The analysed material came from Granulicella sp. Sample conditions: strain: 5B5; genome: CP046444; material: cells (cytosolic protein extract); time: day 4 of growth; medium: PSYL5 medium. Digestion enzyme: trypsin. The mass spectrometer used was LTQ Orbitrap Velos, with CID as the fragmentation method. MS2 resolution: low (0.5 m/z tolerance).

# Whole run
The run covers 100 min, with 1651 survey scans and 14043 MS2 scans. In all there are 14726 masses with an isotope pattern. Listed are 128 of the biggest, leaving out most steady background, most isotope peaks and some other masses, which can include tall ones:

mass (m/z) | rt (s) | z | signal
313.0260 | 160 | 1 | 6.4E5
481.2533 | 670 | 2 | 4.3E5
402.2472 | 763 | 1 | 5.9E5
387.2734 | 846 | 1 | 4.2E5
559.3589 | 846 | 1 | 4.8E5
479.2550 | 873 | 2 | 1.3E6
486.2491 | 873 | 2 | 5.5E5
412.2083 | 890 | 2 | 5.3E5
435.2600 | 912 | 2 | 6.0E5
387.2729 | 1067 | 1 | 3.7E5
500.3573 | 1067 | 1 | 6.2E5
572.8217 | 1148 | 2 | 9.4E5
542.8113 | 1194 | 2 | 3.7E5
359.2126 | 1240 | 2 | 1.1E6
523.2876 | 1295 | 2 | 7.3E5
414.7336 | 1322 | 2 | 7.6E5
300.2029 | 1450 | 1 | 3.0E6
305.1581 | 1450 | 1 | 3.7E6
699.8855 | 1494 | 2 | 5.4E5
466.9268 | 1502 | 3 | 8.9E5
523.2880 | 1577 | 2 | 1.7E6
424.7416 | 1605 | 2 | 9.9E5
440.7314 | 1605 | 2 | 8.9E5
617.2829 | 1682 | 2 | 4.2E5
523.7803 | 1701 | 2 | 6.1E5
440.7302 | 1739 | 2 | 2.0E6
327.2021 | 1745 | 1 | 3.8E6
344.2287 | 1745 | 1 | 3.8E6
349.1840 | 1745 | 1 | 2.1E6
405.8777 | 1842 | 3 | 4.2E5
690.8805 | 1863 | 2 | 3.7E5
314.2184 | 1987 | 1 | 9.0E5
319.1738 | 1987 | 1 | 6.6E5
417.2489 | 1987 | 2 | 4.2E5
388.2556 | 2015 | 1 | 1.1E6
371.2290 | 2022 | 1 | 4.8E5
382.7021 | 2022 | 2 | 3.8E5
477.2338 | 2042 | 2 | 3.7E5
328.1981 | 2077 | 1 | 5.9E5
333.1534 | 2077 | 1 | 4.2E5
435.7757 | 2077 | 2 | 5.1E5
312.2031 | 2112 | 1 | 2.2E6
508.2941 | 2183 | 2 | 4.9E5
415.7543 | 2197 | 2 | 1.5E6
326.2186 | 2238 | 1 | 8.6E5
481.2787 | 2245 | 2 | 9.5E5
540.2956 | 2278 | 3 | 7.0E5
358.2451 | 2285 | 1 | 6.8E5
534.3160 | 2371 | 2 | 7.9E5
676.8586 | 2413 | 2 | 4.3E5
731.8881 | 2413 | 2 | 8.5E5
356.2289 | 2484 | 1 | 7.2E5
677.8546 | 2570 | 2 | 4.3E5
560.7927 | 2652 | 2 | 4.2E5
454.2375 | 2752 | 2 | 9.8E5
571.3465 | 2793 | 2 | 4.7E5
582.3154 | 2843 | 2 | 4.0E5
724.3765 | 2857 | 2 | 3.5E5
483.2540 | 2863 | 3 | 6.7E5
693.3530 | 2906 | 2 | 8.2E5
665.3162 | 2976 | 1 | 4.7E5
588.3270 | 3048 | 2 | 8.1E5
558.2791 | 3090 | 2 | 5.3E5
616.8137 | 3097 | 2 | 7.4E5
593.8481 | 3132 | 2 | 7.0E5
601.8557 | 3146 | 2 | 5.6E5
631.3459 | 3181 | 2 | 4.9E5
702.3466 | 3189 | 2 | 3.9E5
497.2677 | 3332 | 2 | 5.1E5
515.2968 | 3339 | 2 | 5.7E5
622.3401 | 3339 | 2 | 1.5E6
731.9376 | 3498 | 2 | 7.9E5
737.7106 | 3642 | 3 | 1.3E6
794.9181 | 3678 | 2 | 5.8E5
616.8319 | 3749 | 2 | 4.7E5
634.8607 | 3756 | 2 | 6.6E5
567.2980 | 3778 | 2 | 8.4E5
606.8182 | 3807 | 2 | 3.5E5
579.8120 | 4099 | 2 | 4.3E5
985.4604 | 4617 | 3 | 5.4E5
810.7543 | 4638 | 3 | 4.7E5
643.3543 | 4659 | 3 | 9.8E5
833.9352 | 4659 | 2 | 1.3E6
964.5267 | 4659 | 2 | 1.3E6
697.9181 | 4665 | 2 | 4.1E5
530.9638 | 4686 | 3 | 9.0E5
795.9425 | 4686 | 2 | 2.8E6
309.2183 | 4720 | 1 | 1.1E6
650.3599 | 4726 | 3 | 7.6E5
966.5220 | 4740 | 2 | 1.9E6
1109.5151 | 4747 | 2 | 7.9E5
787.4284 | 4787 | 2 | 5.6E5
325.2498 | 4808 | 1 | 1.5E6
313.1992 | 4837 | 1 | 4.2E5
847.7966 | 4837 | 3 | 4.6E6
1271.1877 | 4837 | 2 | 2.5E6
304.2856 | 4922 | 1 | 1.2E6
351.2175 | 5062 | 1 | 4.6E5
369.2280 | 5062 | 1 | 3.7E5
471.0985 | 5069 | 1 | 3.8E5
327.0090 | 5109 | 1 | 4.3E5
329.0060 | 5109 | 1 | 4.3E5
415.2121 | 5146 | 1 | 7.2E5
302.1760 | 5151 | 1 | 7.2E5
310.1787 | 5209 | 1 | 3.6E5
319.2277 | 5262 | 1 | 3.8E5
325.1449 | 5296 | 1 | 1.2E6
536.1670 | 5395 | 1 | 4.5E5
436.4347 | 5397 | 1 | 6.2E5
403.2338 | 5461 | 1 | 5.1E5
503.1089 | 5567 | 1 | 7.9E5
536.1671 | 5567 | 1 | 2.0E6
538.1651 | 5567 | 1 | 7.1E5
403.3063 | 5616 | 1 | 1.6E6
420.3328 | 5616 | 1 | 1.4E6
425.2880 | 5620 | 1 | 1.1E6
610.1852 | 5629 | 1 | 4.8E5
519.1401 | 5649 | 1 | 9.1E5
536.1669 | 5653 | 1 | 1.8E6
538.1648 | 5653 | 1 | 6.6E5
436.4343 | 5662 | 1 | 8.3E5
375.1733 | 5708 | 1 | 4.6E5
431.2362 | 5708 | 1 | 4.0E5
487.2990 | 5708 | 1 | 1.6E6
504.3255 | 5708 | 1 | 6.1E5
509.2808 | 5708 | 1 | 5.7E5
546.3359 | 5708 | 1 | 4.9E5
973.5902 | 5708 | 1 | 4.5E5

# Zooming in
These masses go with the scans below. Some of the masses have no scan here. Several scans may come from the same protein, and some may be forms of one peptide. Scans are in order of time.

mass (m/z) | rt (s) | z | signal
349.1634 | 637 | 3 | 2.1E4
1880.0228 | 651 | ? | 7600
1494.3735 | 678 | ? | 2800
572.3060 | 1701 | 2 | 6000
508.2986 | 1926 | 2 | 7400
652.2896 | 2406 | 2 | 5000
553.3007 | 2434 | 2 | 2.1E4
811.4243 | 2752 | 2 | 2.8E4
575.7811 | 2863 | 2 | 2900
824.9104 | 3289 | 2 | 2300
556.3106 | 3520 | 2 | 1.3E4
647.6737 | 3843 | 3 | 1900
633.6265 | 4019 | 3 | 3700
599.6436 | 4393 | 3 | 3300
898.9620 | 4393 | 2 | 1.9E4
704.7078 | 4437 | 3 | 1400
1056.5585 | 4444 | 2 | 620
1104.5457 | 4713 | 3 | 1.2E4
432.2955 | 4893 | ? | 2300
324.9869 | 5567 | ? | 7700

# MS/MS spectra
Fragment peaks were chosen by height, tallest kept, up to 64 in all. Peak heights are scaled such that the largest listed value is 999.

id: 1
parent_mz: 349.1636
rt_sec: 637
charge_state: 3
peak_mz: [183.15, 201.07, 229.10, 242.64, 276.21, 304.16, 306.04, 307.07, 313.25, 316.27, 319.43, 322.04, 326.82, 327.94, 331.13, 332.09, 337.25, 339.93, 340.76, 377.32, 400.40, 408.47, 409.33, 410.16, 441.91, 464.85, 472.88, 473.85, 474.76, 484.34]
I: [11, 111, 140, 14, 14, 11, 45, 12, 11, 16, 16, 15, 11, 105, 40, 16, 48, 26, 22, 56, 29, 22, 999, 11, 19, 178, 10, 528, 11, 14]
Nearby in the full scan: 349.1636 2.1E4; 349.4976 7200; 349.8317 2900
Peptide: VEDAM[Oxidation]HATR [0.98]
Interpreted peaks: y7++ at 409.33, y8++ at 473.85, y8-H2O++ at 464.85, b2 at 229.10, a2 at 201.07, y7-H2O++ at 400.40

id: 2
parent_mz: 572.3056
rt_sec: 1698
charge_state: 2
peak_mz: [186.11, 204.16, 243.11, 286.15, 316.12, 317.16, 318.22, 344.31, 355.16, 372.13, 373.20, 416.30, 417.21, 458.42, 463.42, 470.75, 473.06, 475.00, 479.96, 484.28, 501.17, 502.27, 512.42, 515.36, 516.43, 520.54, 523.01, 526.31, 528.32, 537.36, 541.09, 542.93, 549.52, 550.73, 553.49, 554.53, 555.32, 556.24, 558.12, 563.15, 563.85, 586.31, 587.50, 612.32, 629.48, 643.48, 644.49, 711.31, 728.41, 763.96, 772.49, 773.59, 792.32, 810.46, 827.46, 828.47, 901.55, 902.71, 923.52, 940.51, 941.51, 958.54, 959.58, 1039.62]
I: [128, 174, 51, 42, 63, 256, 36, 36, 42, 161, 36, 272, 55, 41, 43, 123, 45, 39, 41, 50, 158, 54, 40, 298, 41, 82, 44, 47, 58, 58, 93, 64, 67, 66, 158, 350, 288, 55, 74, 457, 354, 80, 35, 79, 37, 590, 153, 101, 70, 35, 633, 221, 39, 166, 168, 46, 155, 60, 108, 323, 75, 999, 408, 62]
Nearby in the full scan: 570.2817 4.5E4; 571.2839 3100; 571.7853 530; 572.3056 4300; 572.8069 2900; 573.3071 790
Peptide: NAGEEGAVVIGK [0.99]
Interpreted peaks: y10 at 958.54, y8 at 772.49, y7 at 643.48, prec-H2O++ at 563.15, y10 isotope at 959.58, b10 at 940.51, y5 at 515.36, y4 at 416.30, y3 at 317.16, y8 isotope at 773.59, y2 at 204.16, b9 at 827.46, b9-NH3 at 810.46, b4 at 372.13, b5 at 501.17, y9 at 901.55, y7 isotope at 644.49, b2 at 186.11, y10-H2O++ at 470.75, b10-NH3 at 923.52, b8-NH3 at 711.31, y6 at 586.31, b7-NH3 at 612.32, b6 at 558.12, b8 at 728.41, y9 isotope at 902.71, y4 isotope at 417.21, b5 isotope at 502.27, b3 at 243.11, b5-NH3 at 484.28, b9 isotope at 828.47, b4-NH3 at 355.16, y5 isotope at 516.43, y10++ at 479.96, a4 at 344.31, b4 isotope at 373.20, y6 isotope at 587.50

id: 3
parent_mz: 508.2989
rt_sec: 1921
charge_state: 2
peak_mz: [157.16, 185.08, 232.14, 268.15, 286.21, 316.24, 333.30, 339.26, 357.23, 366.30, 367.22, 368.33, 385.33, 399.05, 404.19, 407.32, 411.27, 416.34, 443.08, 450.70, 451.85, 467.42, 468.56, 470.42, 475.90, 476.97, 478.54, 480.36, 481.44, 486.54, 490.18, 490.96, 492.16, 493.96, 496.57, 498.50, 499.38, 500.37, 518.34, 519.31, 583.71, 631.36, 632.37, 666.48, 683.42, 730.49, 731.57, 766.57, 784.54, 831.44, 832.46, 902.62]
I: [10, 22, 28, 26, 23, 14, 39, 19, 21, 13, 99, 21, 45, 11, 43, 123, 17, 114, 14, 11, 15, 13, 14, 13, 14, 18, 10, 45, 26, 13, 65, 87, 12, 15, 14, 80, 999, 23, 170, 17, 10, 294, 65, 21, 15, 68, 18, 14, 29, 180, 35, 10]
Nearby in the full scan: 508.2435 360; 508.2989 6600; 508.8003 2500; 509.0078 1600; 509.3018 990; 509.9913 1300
Peptide: LATVINATGR [0.99]
Interpreted peaks: prec-H2O++ at 499.38, y6 at 631.36, y8 at 831.44, y5 at 518.34, y8-H2O++ at 407.32, y8++ at 416.34, b4-H2O at 367.22, b5 at 498.50, y7 at 730.49, y6 isotope at 632.37, b5-H2O at 480.36, b4 at 385.33, y4 at 404.19, y3 at 333.30, y8 isotope at 832.46, b8 at 784.54, y2 at 232.14, b3-H2O at 268.15, b3 at 286.21, b2 at 185.08, b4-H2O isotope at 368.33, b7-NH3 at 666.48, y7 isotope at 731.57, y5 isotope at 519.31

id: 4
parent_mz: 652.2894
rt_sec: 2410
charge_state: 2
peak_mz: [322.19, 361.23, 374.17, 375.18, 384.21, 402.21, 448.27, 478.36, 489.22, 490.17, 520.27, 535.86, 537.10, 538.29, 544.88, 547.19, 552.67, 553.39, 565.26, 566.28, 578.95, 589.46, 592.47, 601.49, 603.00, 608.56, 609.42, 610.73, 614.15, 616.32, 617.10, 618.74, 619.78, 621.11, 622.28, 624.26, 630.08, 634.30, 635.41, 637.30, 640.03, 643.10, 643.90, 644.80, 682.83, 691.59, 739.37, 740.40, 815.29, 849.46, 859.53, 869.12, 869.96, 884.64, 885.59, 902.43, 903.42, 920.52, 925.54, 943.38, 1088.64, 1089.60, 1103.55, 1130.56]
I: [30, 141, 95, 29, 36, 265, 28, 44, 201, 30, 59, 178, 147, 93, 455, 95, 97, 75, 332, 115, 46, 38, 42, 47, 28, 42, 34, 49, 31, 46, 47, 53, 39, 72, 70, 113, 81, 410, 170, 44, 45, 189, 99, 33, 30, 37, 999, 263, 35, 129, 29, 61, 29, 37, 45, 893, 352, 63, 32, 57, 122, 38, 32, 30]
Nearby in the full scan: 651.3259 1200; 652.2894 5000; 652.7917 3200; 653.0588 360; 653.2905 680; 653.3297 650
Peptide: SGAWYSYQGER [0.99]
Interpreted peaks: y6 at 739.37, y7 at 902.43, y8++ at 544.88, b6-H2O at 634.30, y7 isotope at 903.42, b5 at 565.26, b4 at 402.21, y6 isotope at 740.40, y4 at 489.22, prec-H2O++ at 643.10, y8-H2O++ at 535.86, b6-H2O isotope at 635.41, y3 at 361.23, y8 at 1088.64, b5 isotope at 566.28, a4 at 374.17, b5-H2O at 547.19, b8 at 943.38, y8 isotope at 1089.60, b4-H2O at 384.21, b7 at 815.29, y4 isotope at 490.17

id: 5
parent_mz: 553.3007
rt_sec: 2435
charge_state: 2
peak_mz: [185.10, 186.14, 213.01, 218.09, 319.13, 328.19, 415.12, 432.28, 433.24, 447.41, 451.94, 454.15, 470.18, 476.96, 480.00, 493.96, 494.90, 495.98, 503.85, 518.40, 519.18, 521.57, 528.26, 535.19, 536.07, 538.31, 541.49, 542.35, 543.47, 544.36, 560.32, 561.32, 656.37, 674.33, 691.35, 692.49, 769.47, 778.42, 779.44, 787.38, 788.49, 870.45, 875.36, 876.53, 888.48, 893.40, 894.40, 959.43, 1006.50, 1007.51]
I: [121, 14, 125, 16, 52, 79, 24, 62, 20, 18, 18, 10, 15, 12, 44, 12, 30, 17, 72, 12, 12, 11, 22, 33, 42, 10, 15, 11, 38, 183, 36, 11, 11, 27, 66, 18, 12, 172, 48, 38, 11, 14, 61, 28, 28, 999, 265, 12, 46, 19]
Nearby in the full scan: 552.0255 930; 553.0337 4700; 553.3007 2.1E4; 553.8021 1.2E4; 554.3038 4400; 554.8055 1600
Peptide: VLDSMQLTAK [0.99]
Interpreted peaks: y8 at 893.40, y8 isotope at 894.40, prec-H2O++ at 544.36, y7 at 778.42, b2 at 213.01, a2 at 185.10, b3 at 328.19, y9++ at 503.85, y6 at 691.35, y4 at 432.28, y8-H2O at 875.36, y3 at 319.13, y7 isotope at 779.44, y9 at 1006.50, b7 at 787.38, y5 at 560.32, y9-H2O++ at 494.90, b8 at 888.48, y8-H2O isotope at 876.53, b4 at 415.12, b5-H2O at 528.26, y4 isotope at 433.24, y9 isotope at 1007.51, y6 isotope at 692.49, y2 at 218.09, b9 at 959.43, y5 isotope at 561.32, b7 isotope at 788.49

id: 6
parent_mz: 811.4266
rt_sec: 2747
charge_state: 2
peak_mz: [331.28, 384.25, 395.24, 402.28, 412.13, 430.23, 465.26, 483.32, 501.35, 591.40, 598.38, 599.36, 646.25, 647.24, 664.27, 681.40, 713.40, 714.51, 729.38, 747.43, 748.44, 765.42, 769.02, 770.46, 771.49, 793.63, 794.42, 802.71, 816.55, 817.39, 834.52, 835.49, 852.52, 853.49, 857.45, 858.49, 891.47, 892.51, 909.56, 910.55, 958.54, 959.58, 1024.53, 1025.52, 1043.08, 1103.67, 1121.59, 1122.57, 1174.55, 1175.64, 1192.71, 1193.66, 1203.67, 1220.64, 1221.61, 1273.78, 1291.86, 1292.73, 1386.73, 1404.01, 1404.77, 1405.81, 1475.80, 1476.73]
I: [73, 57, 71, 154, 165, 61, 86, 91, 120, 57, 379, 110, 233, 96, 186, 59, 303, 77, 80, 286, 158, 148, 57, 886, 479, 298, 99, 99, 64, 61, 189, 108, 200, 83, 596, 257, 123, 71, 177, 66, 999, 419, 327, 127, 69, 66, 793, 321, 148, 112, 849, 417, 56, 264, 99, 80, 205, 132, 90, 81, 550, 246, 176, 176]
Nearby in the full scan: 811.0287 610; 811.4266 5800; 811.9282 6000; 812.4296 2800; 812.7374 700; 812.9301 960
Peptide: GVSSVAYTSGDPVALAK [0.99]
Interpreted peaks: y10 at 958.54, y8 at 770.46, y12 at 1192.71, y11 at 1121.59, y9 at 857.45, b15 at 1404.77, y8 isotope at 771.49, y10 isotope at 959.58, y12 isotope at 1193.66, y6 at 598.38, b11 at 1024.53, y11 isotope at 1122.57, y7 at 713.40, b8-H2O at 747.43, b13 at 1220.64, y9 isotope at 858.49, b15 isotope at 1405.81, y13 or b14 at 1291.86, b9 at 852.52, b9-H2O at 834.52, b7 at 664.27, b10 at 909.56, b16 at 1475.80, b16 isotope at 1476.73, b8-H2O isotope at 748.44, y4 at 402.28, b8 at 765.42, b11 isotope at 1025.52, b10-H2O at 891.47, b6 or y5 at 501.35, y6 isotope at 599.36, b9-H2O isotope at 835.49, b13 isotope at 1221.61, prec-H2O++ at 802.71, b6-H2O at 483.32, b15-H2O at 1386.73, b9 isotope at 853.49, y13-H2O at 1273.78, y7 isotope at 714.51, b10 isotope at 910.55, b5 at 430.23, y4-H2O at 384.25, b13-NH3 at 1203.67

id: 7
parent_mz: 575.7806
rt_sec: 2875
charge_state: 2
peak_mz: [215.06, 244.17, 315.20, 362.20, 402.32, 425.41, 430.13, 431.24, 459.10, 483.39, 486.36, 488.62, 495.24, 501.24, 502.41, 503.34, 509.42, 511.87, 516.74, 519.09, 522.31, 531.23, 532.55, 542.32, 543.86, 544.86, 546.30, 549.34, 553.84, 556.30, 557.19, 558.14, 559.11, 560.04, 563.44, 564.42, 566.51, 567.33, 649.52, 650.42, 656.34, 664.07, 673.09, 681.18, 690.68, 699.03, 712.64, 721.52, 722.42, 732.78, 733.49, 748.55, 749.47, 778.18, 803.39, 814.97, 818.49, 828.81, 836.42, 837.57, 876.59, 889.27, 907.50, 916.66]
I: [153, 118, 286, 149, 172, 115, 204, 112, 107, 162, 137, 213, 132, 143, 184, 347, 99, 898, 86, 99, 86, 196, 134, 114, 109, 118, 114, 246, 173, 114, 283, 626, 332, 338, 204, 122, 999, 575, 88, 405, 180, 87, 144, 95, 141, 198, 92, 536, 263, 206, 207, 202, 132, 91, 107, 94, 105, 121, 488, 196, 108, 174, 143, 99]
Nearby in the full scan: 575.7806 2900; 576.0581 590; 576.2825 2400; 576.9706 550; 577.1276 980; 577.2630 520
Peptide: AGWDATFSAPK [0.99]
Interpreted peaks: prec-H2O++ at 566.51, y9++ at 511.87, y7 at 721.52, y8 at 836.42, y6 at 650.42, b3 or y3 at 315.20, y7 isotope at 722.42, y5 at 549.34, b4 at 430.13, y8 isotope at 837.57, y4 at 402.32, b5 at 501.24, b9 at 907.50, y2 at 244.17

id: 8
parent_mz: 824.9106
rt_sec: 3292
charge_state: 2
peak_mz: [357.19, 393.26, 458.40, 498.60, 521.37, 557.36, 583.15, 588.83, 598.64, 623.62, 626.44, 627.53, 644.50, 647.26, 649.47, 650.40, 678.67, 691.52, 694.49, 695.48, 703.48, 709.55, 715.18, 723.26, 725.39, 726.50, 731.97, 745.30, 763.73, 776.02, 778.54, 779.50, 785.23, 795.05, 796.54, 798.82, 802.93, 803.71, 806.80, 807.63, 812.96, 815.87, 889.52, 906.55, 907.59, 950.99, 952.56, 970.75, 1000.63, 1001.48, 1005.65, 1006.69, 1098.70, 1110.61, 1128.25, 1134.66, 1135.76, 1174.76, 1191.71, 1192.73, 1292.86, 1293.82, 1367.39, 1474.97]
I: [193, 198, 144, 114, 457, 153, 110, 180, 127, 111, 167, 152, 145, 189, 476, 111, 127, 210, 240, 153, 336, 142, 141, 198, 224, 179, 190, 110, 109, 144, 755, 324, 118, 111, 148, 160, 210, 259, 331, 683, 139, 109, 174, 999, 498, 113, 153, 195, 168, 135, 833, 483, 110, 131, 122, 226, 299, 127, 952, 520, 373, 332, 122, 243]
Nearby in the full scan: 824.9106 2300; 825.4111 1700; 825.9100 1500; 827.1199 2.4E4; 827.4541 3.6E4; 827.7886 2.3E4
Peptide: WGLTGEVQEQQFAR [0.99]
Interpreted peaks: y7 at 906.55, y10 at 1191.71, y8 at 1005.65, y6 at 778.54, y10 isotope at 1192.73, y7 isotope at 907.59, y8 isotope at 1006.69, y5 at 649.47, y4 at 521.37, y11 at 1292.86, y12++ at 703.48, y11 isotope at 1293.82, y6 isotope at 779.50, y9 at 1134.66, b7-H2O at 725.39, y3 at 393.26, b3 at 357.19, y13++ at 731.97, y7-NH3 at 889.52, b9 at 1000.63, b6-H2O at 626.44, b6 at 644.50, b4 at 458.40, b9 isotope at 1001.48, b10-H2O at 1110.61, y5 isotope at 650.40

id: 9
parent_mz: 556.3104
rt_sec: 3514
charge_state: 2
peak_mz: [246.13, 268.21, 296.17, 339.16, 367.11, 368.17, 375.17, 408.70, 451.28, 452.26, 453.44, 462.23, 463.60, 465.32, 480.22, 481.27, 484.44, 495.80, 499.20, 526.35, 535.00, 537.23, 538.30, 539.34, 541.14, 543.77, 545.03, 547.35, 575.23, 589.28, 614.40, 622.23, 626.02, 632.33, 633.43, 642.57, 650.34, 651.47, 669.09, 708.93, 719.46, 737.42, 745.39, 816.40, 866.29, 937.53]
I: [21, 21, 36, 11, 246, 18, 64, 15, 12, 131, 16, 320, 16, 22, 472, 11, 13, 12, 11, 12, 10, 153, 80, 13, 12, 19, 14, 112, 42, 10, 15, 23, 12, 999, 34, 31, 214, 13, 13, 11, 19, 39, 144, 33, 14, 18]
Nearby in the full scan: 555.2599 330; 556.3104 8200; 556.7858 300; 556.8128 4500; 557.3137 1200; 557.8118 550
Peptide: [Gln->pyro-Glu]-QAIAIGLSEAR [0.99]
Interpreted peaks: y6 at 632.33, b5 at 480.22, y4 at 462.23, b4 at 367.11, b7 at 650.34, b6 at 537.23, y7 at 745.39, a5 at 452.26, prec-H2O++ at 547.35, y3 at 375.17, y5 at 575.23, b8 at 737.42, b3 at 296.17, y8 at 816.40, y9++ at 465.32, y2 at 246.13, a3 at 268.21, b4 isotope at 368.17, b7 isotope at 651.47, b5 isotope at 481.27

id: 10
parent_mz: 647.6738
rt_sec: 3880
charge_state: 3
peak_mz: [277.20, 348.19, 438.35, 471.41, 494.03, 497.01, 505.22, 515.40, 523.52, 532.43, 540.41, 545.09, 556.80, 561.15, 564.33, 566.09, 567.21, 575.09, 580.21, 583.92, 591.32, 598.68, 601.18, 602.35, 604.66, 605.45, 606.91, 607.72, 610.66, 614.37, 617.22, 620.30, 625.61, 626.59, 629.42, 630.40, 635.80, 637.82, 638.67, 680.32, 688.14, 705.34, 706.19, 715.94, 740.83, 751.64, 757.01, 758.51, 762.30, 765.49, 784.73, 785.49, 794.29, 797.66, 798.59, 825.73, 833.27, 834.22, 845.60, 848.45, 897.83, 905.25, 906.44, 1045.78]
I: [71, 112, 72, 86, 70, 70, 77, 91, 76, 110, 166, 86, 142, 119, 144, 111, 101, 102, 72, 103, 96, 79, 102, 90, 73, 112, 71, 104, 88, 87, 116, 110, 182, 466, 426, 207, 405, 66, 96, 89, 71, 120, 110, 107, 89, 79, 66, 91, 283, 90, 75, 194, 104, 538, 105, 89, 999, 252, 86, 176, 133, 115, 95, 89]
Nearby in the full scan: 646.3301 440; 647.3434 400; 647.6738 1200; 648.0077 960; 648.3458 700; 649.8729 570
Peptide: M[Oxidation]EAALENPYILIYEKK [0.99]
Interpreted peaks: y14++ at 833.27, y13++ at 797.66, y12++ at 762.30, y15++ or b15++ at 897.83, y11++ at 705.34, b3 at 348.19, b5 or y13+++ at 532.43, y9++ at 583.92, b10++ or y9-H2O++ at 575.09, y5 at 680.32, y15+++ at 598.68, b12++ at 688.14, b2 at 277.20

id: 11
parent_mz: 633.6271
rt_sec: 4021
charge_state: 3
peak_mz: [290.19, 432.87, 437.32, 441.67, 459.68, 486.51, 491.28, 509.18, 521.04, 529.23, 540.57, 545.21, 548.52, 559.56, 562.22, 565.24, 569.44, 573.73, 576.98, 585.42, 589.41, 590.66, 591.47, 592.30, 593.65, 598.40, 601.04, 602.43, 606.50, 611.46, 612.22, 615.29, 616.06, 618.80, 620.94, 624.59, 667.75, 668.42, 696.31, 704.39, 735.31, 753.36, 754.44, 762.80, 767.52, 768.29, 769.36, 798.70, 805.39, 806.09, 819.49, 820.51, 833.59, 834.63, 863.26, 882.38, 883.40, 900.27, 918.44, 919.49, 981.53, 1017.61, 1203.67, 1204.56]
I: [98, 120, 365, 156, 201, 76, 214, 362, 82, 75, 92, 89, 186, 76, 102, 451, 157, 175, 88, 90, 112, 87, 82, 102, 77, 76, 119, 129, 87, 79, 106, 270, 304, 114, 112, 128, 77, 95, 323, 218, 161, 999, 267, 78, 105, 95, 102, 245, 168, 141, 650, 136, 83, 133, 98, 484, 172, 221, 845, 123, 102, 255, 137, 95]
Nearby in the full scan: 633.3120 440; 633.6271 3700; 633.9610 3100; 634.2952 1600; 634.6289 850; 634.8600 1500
Peptide: TMETQLDVVEGMQFDR [0.99]
Interpreted peaks: y6 at 753.36, b8 at 918.44, b7 at 819.49, y7 at 882.38, y4 at 565.24, y3 at 437.32, b9++ at 509.18, y5 at 696.31, y6 isotope at 754.44, b9 at 1017.61, b6 at 704.39, y8++ at 491.28, b8++ at 459.68, b10++ at 573.73, y7 isotope at 883.40, b14++ at 805.39, y6-H2O at 735.31, y7++ at 441.67, b11 at 1203.67, b7 isotope at 820.51, b11++ at 602.43, b8 isotope at 919.49, y10-H2O++ at 589.41, y8 at 981.53, y13++ at 769.36, y2 at 290.19, b11 isotope at 1204.56, b12++ at 667.75, y10++ at 598.40

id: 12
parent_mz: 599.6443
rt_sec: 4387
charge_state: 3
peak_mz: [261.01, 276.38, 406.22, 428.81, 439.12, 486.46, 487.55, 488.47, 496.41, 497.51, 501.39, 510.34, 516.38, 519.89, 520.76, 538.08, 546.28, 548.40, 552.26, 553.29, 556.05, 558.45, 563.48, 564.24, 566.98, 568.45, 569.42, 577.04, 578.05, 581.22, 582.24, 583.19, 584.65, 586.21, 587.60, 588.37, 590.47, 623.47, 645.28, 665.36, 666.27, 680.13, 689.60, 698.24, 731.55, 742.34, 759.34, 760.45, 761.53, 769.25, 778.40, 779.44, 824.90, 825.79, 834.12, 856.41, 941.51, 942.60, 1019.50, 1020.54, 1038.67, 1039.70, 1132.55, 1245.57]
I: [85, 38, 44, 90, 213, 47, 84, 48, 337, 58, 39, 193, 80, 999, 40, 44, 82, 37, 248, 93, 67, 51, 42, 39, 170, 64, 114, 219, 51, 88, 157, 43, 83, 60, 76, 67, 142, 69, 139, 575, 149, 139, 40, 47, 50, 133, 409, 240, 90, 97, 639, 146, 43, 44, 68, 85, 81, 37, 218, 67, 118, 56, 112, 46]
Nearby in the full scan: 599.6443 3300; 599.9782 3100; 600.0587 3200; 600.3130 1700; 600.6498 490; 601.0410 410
Peptide: MEAALENPYILIYEK [0.99]
Interpreted peaks: y8++ at 519.89, y6 at 778.40, y5 at 665.36, b7 at 759.34, y4 at 552.26, y9++ at 577.04, b9 at 1019.50, y3 at 439.12, b9++ at 510.34, b10++ at 566.98, y5 isotope at 666.27, y6 isotope at 779.44, b12++ at 680.13, b6 at 645.28, b7-NH3 at 742.34, y8 at 1038.67, b10 at 1132.55, y13++ at 769.25, y4 isotope at 553.29, b8++ at 428.81, b8 at 856.41, b2 at 261.01, y7 at 941.51, b5 at 516.38, b11++ at 623.47, y8 isotope at 1039.70, b11 at 1245.57, b9-H2O++ at 501.39, y7 isotope at 942.60

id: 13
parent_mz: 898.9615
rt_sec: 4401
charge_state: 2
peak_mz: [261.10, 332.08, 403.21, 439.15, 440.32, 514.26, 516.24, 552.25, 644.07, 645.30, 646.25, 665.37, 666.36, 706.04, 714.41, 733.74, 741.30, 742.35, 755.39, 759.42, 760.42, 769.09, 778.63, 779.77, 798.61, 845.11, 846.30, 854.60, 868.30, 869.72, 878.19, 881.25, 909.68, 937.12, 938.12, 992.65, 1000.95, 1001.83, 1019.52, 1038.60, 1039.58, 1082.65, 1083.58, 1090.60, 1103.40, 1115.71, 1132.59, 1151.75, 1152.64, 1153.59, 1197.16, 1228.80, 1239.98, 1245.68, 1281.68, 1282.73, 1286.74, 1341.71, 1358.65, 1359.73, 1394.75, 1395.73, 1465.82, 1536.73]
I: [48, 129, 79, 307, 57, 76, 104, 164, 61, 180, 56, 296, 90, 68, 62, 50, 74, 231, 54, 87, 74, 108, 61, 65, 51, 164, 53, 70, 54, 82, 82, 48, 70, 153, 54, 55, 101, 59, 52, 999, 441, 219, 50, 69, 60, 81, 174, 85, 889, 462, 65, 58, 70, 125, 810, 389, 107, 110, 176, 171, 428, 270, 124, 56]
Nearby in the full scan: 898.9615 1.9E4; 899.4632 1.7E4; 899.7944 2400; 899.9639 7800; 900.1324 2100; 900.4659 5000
Same neutral mass as scan 12, at another charge and at about the same time. The peaks in common include scan 12's b10, b11, y3, y4, y5, y6, y8 and y13++.
Peptide: MEAALENPYILIYEK [0.99]
Interpreted peaks: y8 at 1038.60, y9 at 1152.64, y10 at 1281.68, y9 isotope at 1153.59, y8 isotope at 1039.58, y11 at 1394.75, y10 isotope at 1282.73, y3 at 439.15, y5 at 665.37, y11 isotope at 1395.73, b7-NH3 at 742.35, b6 at 645.30, b12 at 1358.65, b10 at 1132.59, b12 isotope at 1359.73, y4 at 552.25, b3 at 332.08, b11 at 1245.68, y12 at 1465.82, b12-NH3 at 1341.71, y13++ at 769.09, b5 at 516.24, y5 isotope at 666.36, b7 at 759.42, b4 at 403.21, b7-H2O at 741.30, y6 at 778.63, y3 isotope at 440.32, b6 isotope at 646.25, y13 at 1536.73, b9 at 1019.52, b2 at 261.10

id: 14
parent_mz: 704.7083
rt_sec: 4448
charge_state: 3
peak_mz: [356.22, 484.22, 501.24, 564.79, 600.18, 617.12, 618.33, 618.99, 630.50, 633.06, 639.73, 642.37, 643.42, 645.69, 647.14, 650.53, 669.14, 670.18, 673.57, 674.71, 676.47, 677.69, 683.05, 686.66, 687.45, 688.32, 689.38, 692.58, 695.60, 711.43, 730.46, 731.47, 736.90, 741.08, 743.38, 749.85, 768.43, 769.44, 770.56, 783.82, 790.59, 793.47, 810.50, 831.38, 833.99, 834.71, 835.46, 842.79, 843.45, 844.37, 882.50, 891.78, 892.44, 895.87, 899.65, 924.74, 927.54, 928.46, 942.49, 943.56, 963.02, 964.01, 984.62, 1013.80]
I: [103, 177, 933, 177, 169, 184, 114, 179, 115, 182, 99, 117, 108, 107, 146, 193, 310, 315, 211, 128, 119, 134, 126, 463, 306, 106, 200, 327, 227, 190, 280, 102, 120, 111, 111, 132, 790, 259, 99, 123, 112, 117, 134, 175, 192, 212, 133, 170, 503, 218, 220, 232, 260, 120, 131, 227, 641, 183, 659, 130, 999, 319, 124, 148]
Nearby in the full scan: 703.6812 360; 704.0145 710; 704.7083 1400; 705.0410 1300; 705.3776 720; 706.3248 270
Peptide: M[Oxidation]VDGVVLLVDASEGPLPQTR [0.90]
Interpreted peaks: y4 at 501.24, y7 at 768.43, b9 at 942.49, b8 at 843.45, b7 at 730.46, y7 isotope at 769.44, b8 isotope at 844.37, y6 at 711.43, y4-NH3 at 484.22, b11++ at 564.79, b15++ at 749.85, b9 isotope at 943.56, y9 at 984.62, b7 isotope at 731.47

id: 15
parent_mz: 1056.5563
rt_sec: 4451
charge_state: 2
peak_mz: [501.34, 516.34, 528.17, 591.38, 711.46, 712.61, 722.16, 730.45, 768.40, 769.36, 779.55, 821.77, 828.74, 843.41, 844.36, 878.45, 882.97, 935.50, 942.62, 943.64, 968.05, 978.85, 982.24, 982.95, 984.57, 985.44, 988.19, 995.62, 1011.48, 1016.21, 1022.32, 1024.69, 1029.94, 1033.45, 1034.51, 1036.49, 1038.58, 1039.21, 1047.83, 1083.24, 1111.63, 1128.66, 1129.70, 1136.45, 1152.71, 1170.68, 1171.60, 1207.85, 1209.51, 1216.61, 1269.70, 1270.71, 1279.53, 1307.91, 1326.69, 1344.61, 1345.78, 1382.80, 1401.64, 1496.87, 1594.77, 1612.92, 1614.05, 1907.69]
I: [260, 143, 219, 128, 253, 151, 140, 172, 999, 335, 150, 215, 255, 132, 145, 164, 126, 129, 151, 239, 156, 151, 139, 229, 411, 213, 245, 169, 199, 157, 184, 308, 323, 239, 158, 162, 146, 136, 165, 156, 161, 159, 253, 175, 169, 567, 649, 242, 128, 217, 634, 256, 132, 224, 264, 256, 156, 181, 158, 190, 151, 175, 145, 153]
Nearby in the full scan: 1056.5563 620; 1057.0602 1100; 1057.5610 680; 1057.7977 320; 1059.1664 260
The same neutral mass as scan 14, at another charge and at about the same time. The peaks in common include that scan's b7, b8, b9, y4, y6, y7 and y9.
Peptide: M[Oxidation]VDGVVLLVDASEGPLPQTR [0.99]
Interpreted peaks: y7 at 768.40, y12 at 1269.70, y11 at 1170.68, y9 at 984.57, y7 isotope at 769.36, b13-H2O at 1326.69, y4 at 501.34, b13 at 1344.61, y12 isotope at 1270.71, y6 at 711.46, y9 isotope at 985.44, y13 at 1382.80, b7 at 730.45, prec-H2O++ at 1047.83, b11 at 1128.66, b14 at 1401.64, b13 isotope at 1345.78, y6 isotope at 712.61, b9 at 942.62, y10-NH3 at 1038.58, b8 at 843.41

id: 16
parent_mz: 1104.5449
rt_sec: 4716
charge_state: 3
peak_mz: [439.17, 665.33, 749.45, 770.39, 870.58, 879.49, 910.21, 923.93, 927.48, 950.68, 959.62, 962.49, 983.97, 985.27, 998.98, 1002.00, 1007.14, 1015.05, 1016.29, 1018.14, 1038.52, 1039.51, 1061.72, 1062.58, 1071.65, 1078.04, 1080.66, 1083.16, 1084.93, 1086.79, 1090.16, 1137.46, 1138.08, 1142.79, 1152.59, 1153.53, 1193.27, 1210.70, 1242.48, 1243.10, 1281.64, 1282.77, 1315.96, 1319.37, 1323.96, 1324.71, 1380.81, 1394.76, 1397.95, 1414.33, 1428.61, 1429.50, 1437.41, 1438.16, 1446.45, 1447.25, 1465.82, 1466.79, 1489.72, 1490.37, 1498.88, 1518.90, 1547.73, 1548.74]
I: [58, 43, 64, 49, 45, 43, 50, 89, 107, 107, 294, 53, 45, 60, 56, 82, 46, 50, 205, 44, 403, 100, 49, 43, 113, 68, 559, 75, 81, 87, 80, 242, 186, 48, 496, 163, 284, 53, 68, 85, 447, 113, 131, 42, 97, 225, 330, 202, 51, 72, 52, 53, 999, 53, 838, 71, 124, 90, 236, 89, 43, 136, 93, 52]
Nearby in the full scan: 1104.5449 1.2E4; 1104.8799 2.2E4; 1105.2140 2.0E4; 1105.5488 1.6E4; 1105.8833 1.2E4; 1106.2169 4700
Against scan 12, the neutral mass is about 1514.70 Da heavier. Recurring here: scan 12's y3, y5 and y8. Shifted by that mass, divided by the ion's charge: that scan's b10++ to 1323.96 (b23++ here), b11++ to 1380.81 (b24++ here), b12++ to 1437.41 (b25++ here).
Peptide: GYLSPYFVTDAERM[Oxidation]EAALENPYILIYEK [0.99]
Interpreted peaks: b25++ at 1437.41, y24++ at 1446.45, b19++ at 1080.66, y9 at 1152.59, y10 at 1281.64, y8 at 1038.52, b24++ at 1380.81, b17++ at 959.62, y20++ at 1193.27, b20++ at 1137.46, y25++ at 1489.72, b18++ at 1016.29, y11 at 1394.76, y9 isotope at 1153.53, b26++ at 1518.90, y12 at 1465.82, y10 isotope at 1282.77, b19-H2O++ at 1071.65, b17-H2O++ at 950.68, b8 at 927.48, y8 isotope at 1039.51, b23++ at 1323.96, y12 isotope at 1466.79, b16++ at 923.93, y21++ at 1243.10, y18++ at 1084.93, y16++ at 985.27, y3 at 439.17, y23++ at 1397.95, y19++ at 1142.79, b18-H2O++ at 1007.14, y5 at 665.33, b15-H2O++ at 879.49

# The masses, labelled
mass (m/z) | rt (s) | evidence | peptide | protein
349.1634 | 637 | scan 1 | VEDAM[Oxidation]HATR | groEL
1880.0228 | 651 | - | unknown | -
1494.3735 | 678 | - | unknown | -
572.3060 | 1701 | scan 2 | NAGEEGAVVIGK | groEL
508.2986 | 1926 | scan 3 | LATVINATGR | rplJ
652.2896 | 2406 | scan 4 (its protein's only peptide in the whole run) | SGAWYSYQGER | recA (rests on one peptide)
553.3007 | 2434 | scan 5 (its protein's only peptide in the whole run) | VLDSMQLTAK | Thioredoxin peroxidase (A0A4Q0T2Z4) (rests on one peptide)
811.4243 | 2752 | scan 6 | GVSSVAYTSGDPVALAK | rplJ
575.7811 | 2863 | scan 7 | AGWDATFSAPK | TraI protein (DNA helicase I) (A0A4Q0T575)
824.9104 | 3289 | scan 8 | WGLTGEVQEQQFAR | TraI protein (DNA helicase I) (A0A4Q0T575)
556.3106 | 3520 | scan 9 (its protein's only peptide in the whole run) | [Gln->pyro-Glu]-QAIAIGLSEAR | Histone H1-like protein (A0A7W7ZEI3) (rests on one peptide)
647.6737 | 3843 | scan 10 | M[Oxidation]EAALENPYILIYEKK | groEL
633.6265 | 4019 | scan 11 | TMETQLDVVEGMQFDR | groEL
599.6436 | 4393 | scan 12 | MEAALENPYILIYEK | groEL
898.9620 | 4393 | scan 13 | MEAALENPYILIYEK | groEL
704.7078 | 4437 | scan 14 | M[Oxidation]VDGVVLLVDASEGPLPQTR | bipA
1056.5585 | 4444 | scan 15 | M[Oxidation]VDGVVLLVDASEGPLPQTR | bipA
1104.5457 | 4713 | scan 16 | GYLSPYFVTDAERM[Oxidation]EAALENPYILIYEK | groEL
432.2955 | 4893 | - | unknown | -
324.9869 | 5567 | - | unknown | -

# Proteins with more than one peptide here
- Scans 1, 2, 10, 11, 12, 13 and 16: 6 peptides of Chaperonin GroEL (groEL, A0A7W8E5M3, Granulicella aggregans). These scans cover residues 191-235, 405-413 and 467-478 of its 557 residues.
- Scans 3 and 6: 2 peptides of Large ribosomal subunit protein uL10 (rplJ, A0A7W7ZAT0, Granulicella aggregans). These scans cover residues 78-94 and 150-159 of its 269 residues.
- Scans 7 and 8: 2 peptides of TraI protein (DNA helicase I) (GRAN_0021, A0A4Q0T575, Granulicella sibirica). These scans cover residues 47-60 and 97-107 of its 780 residues.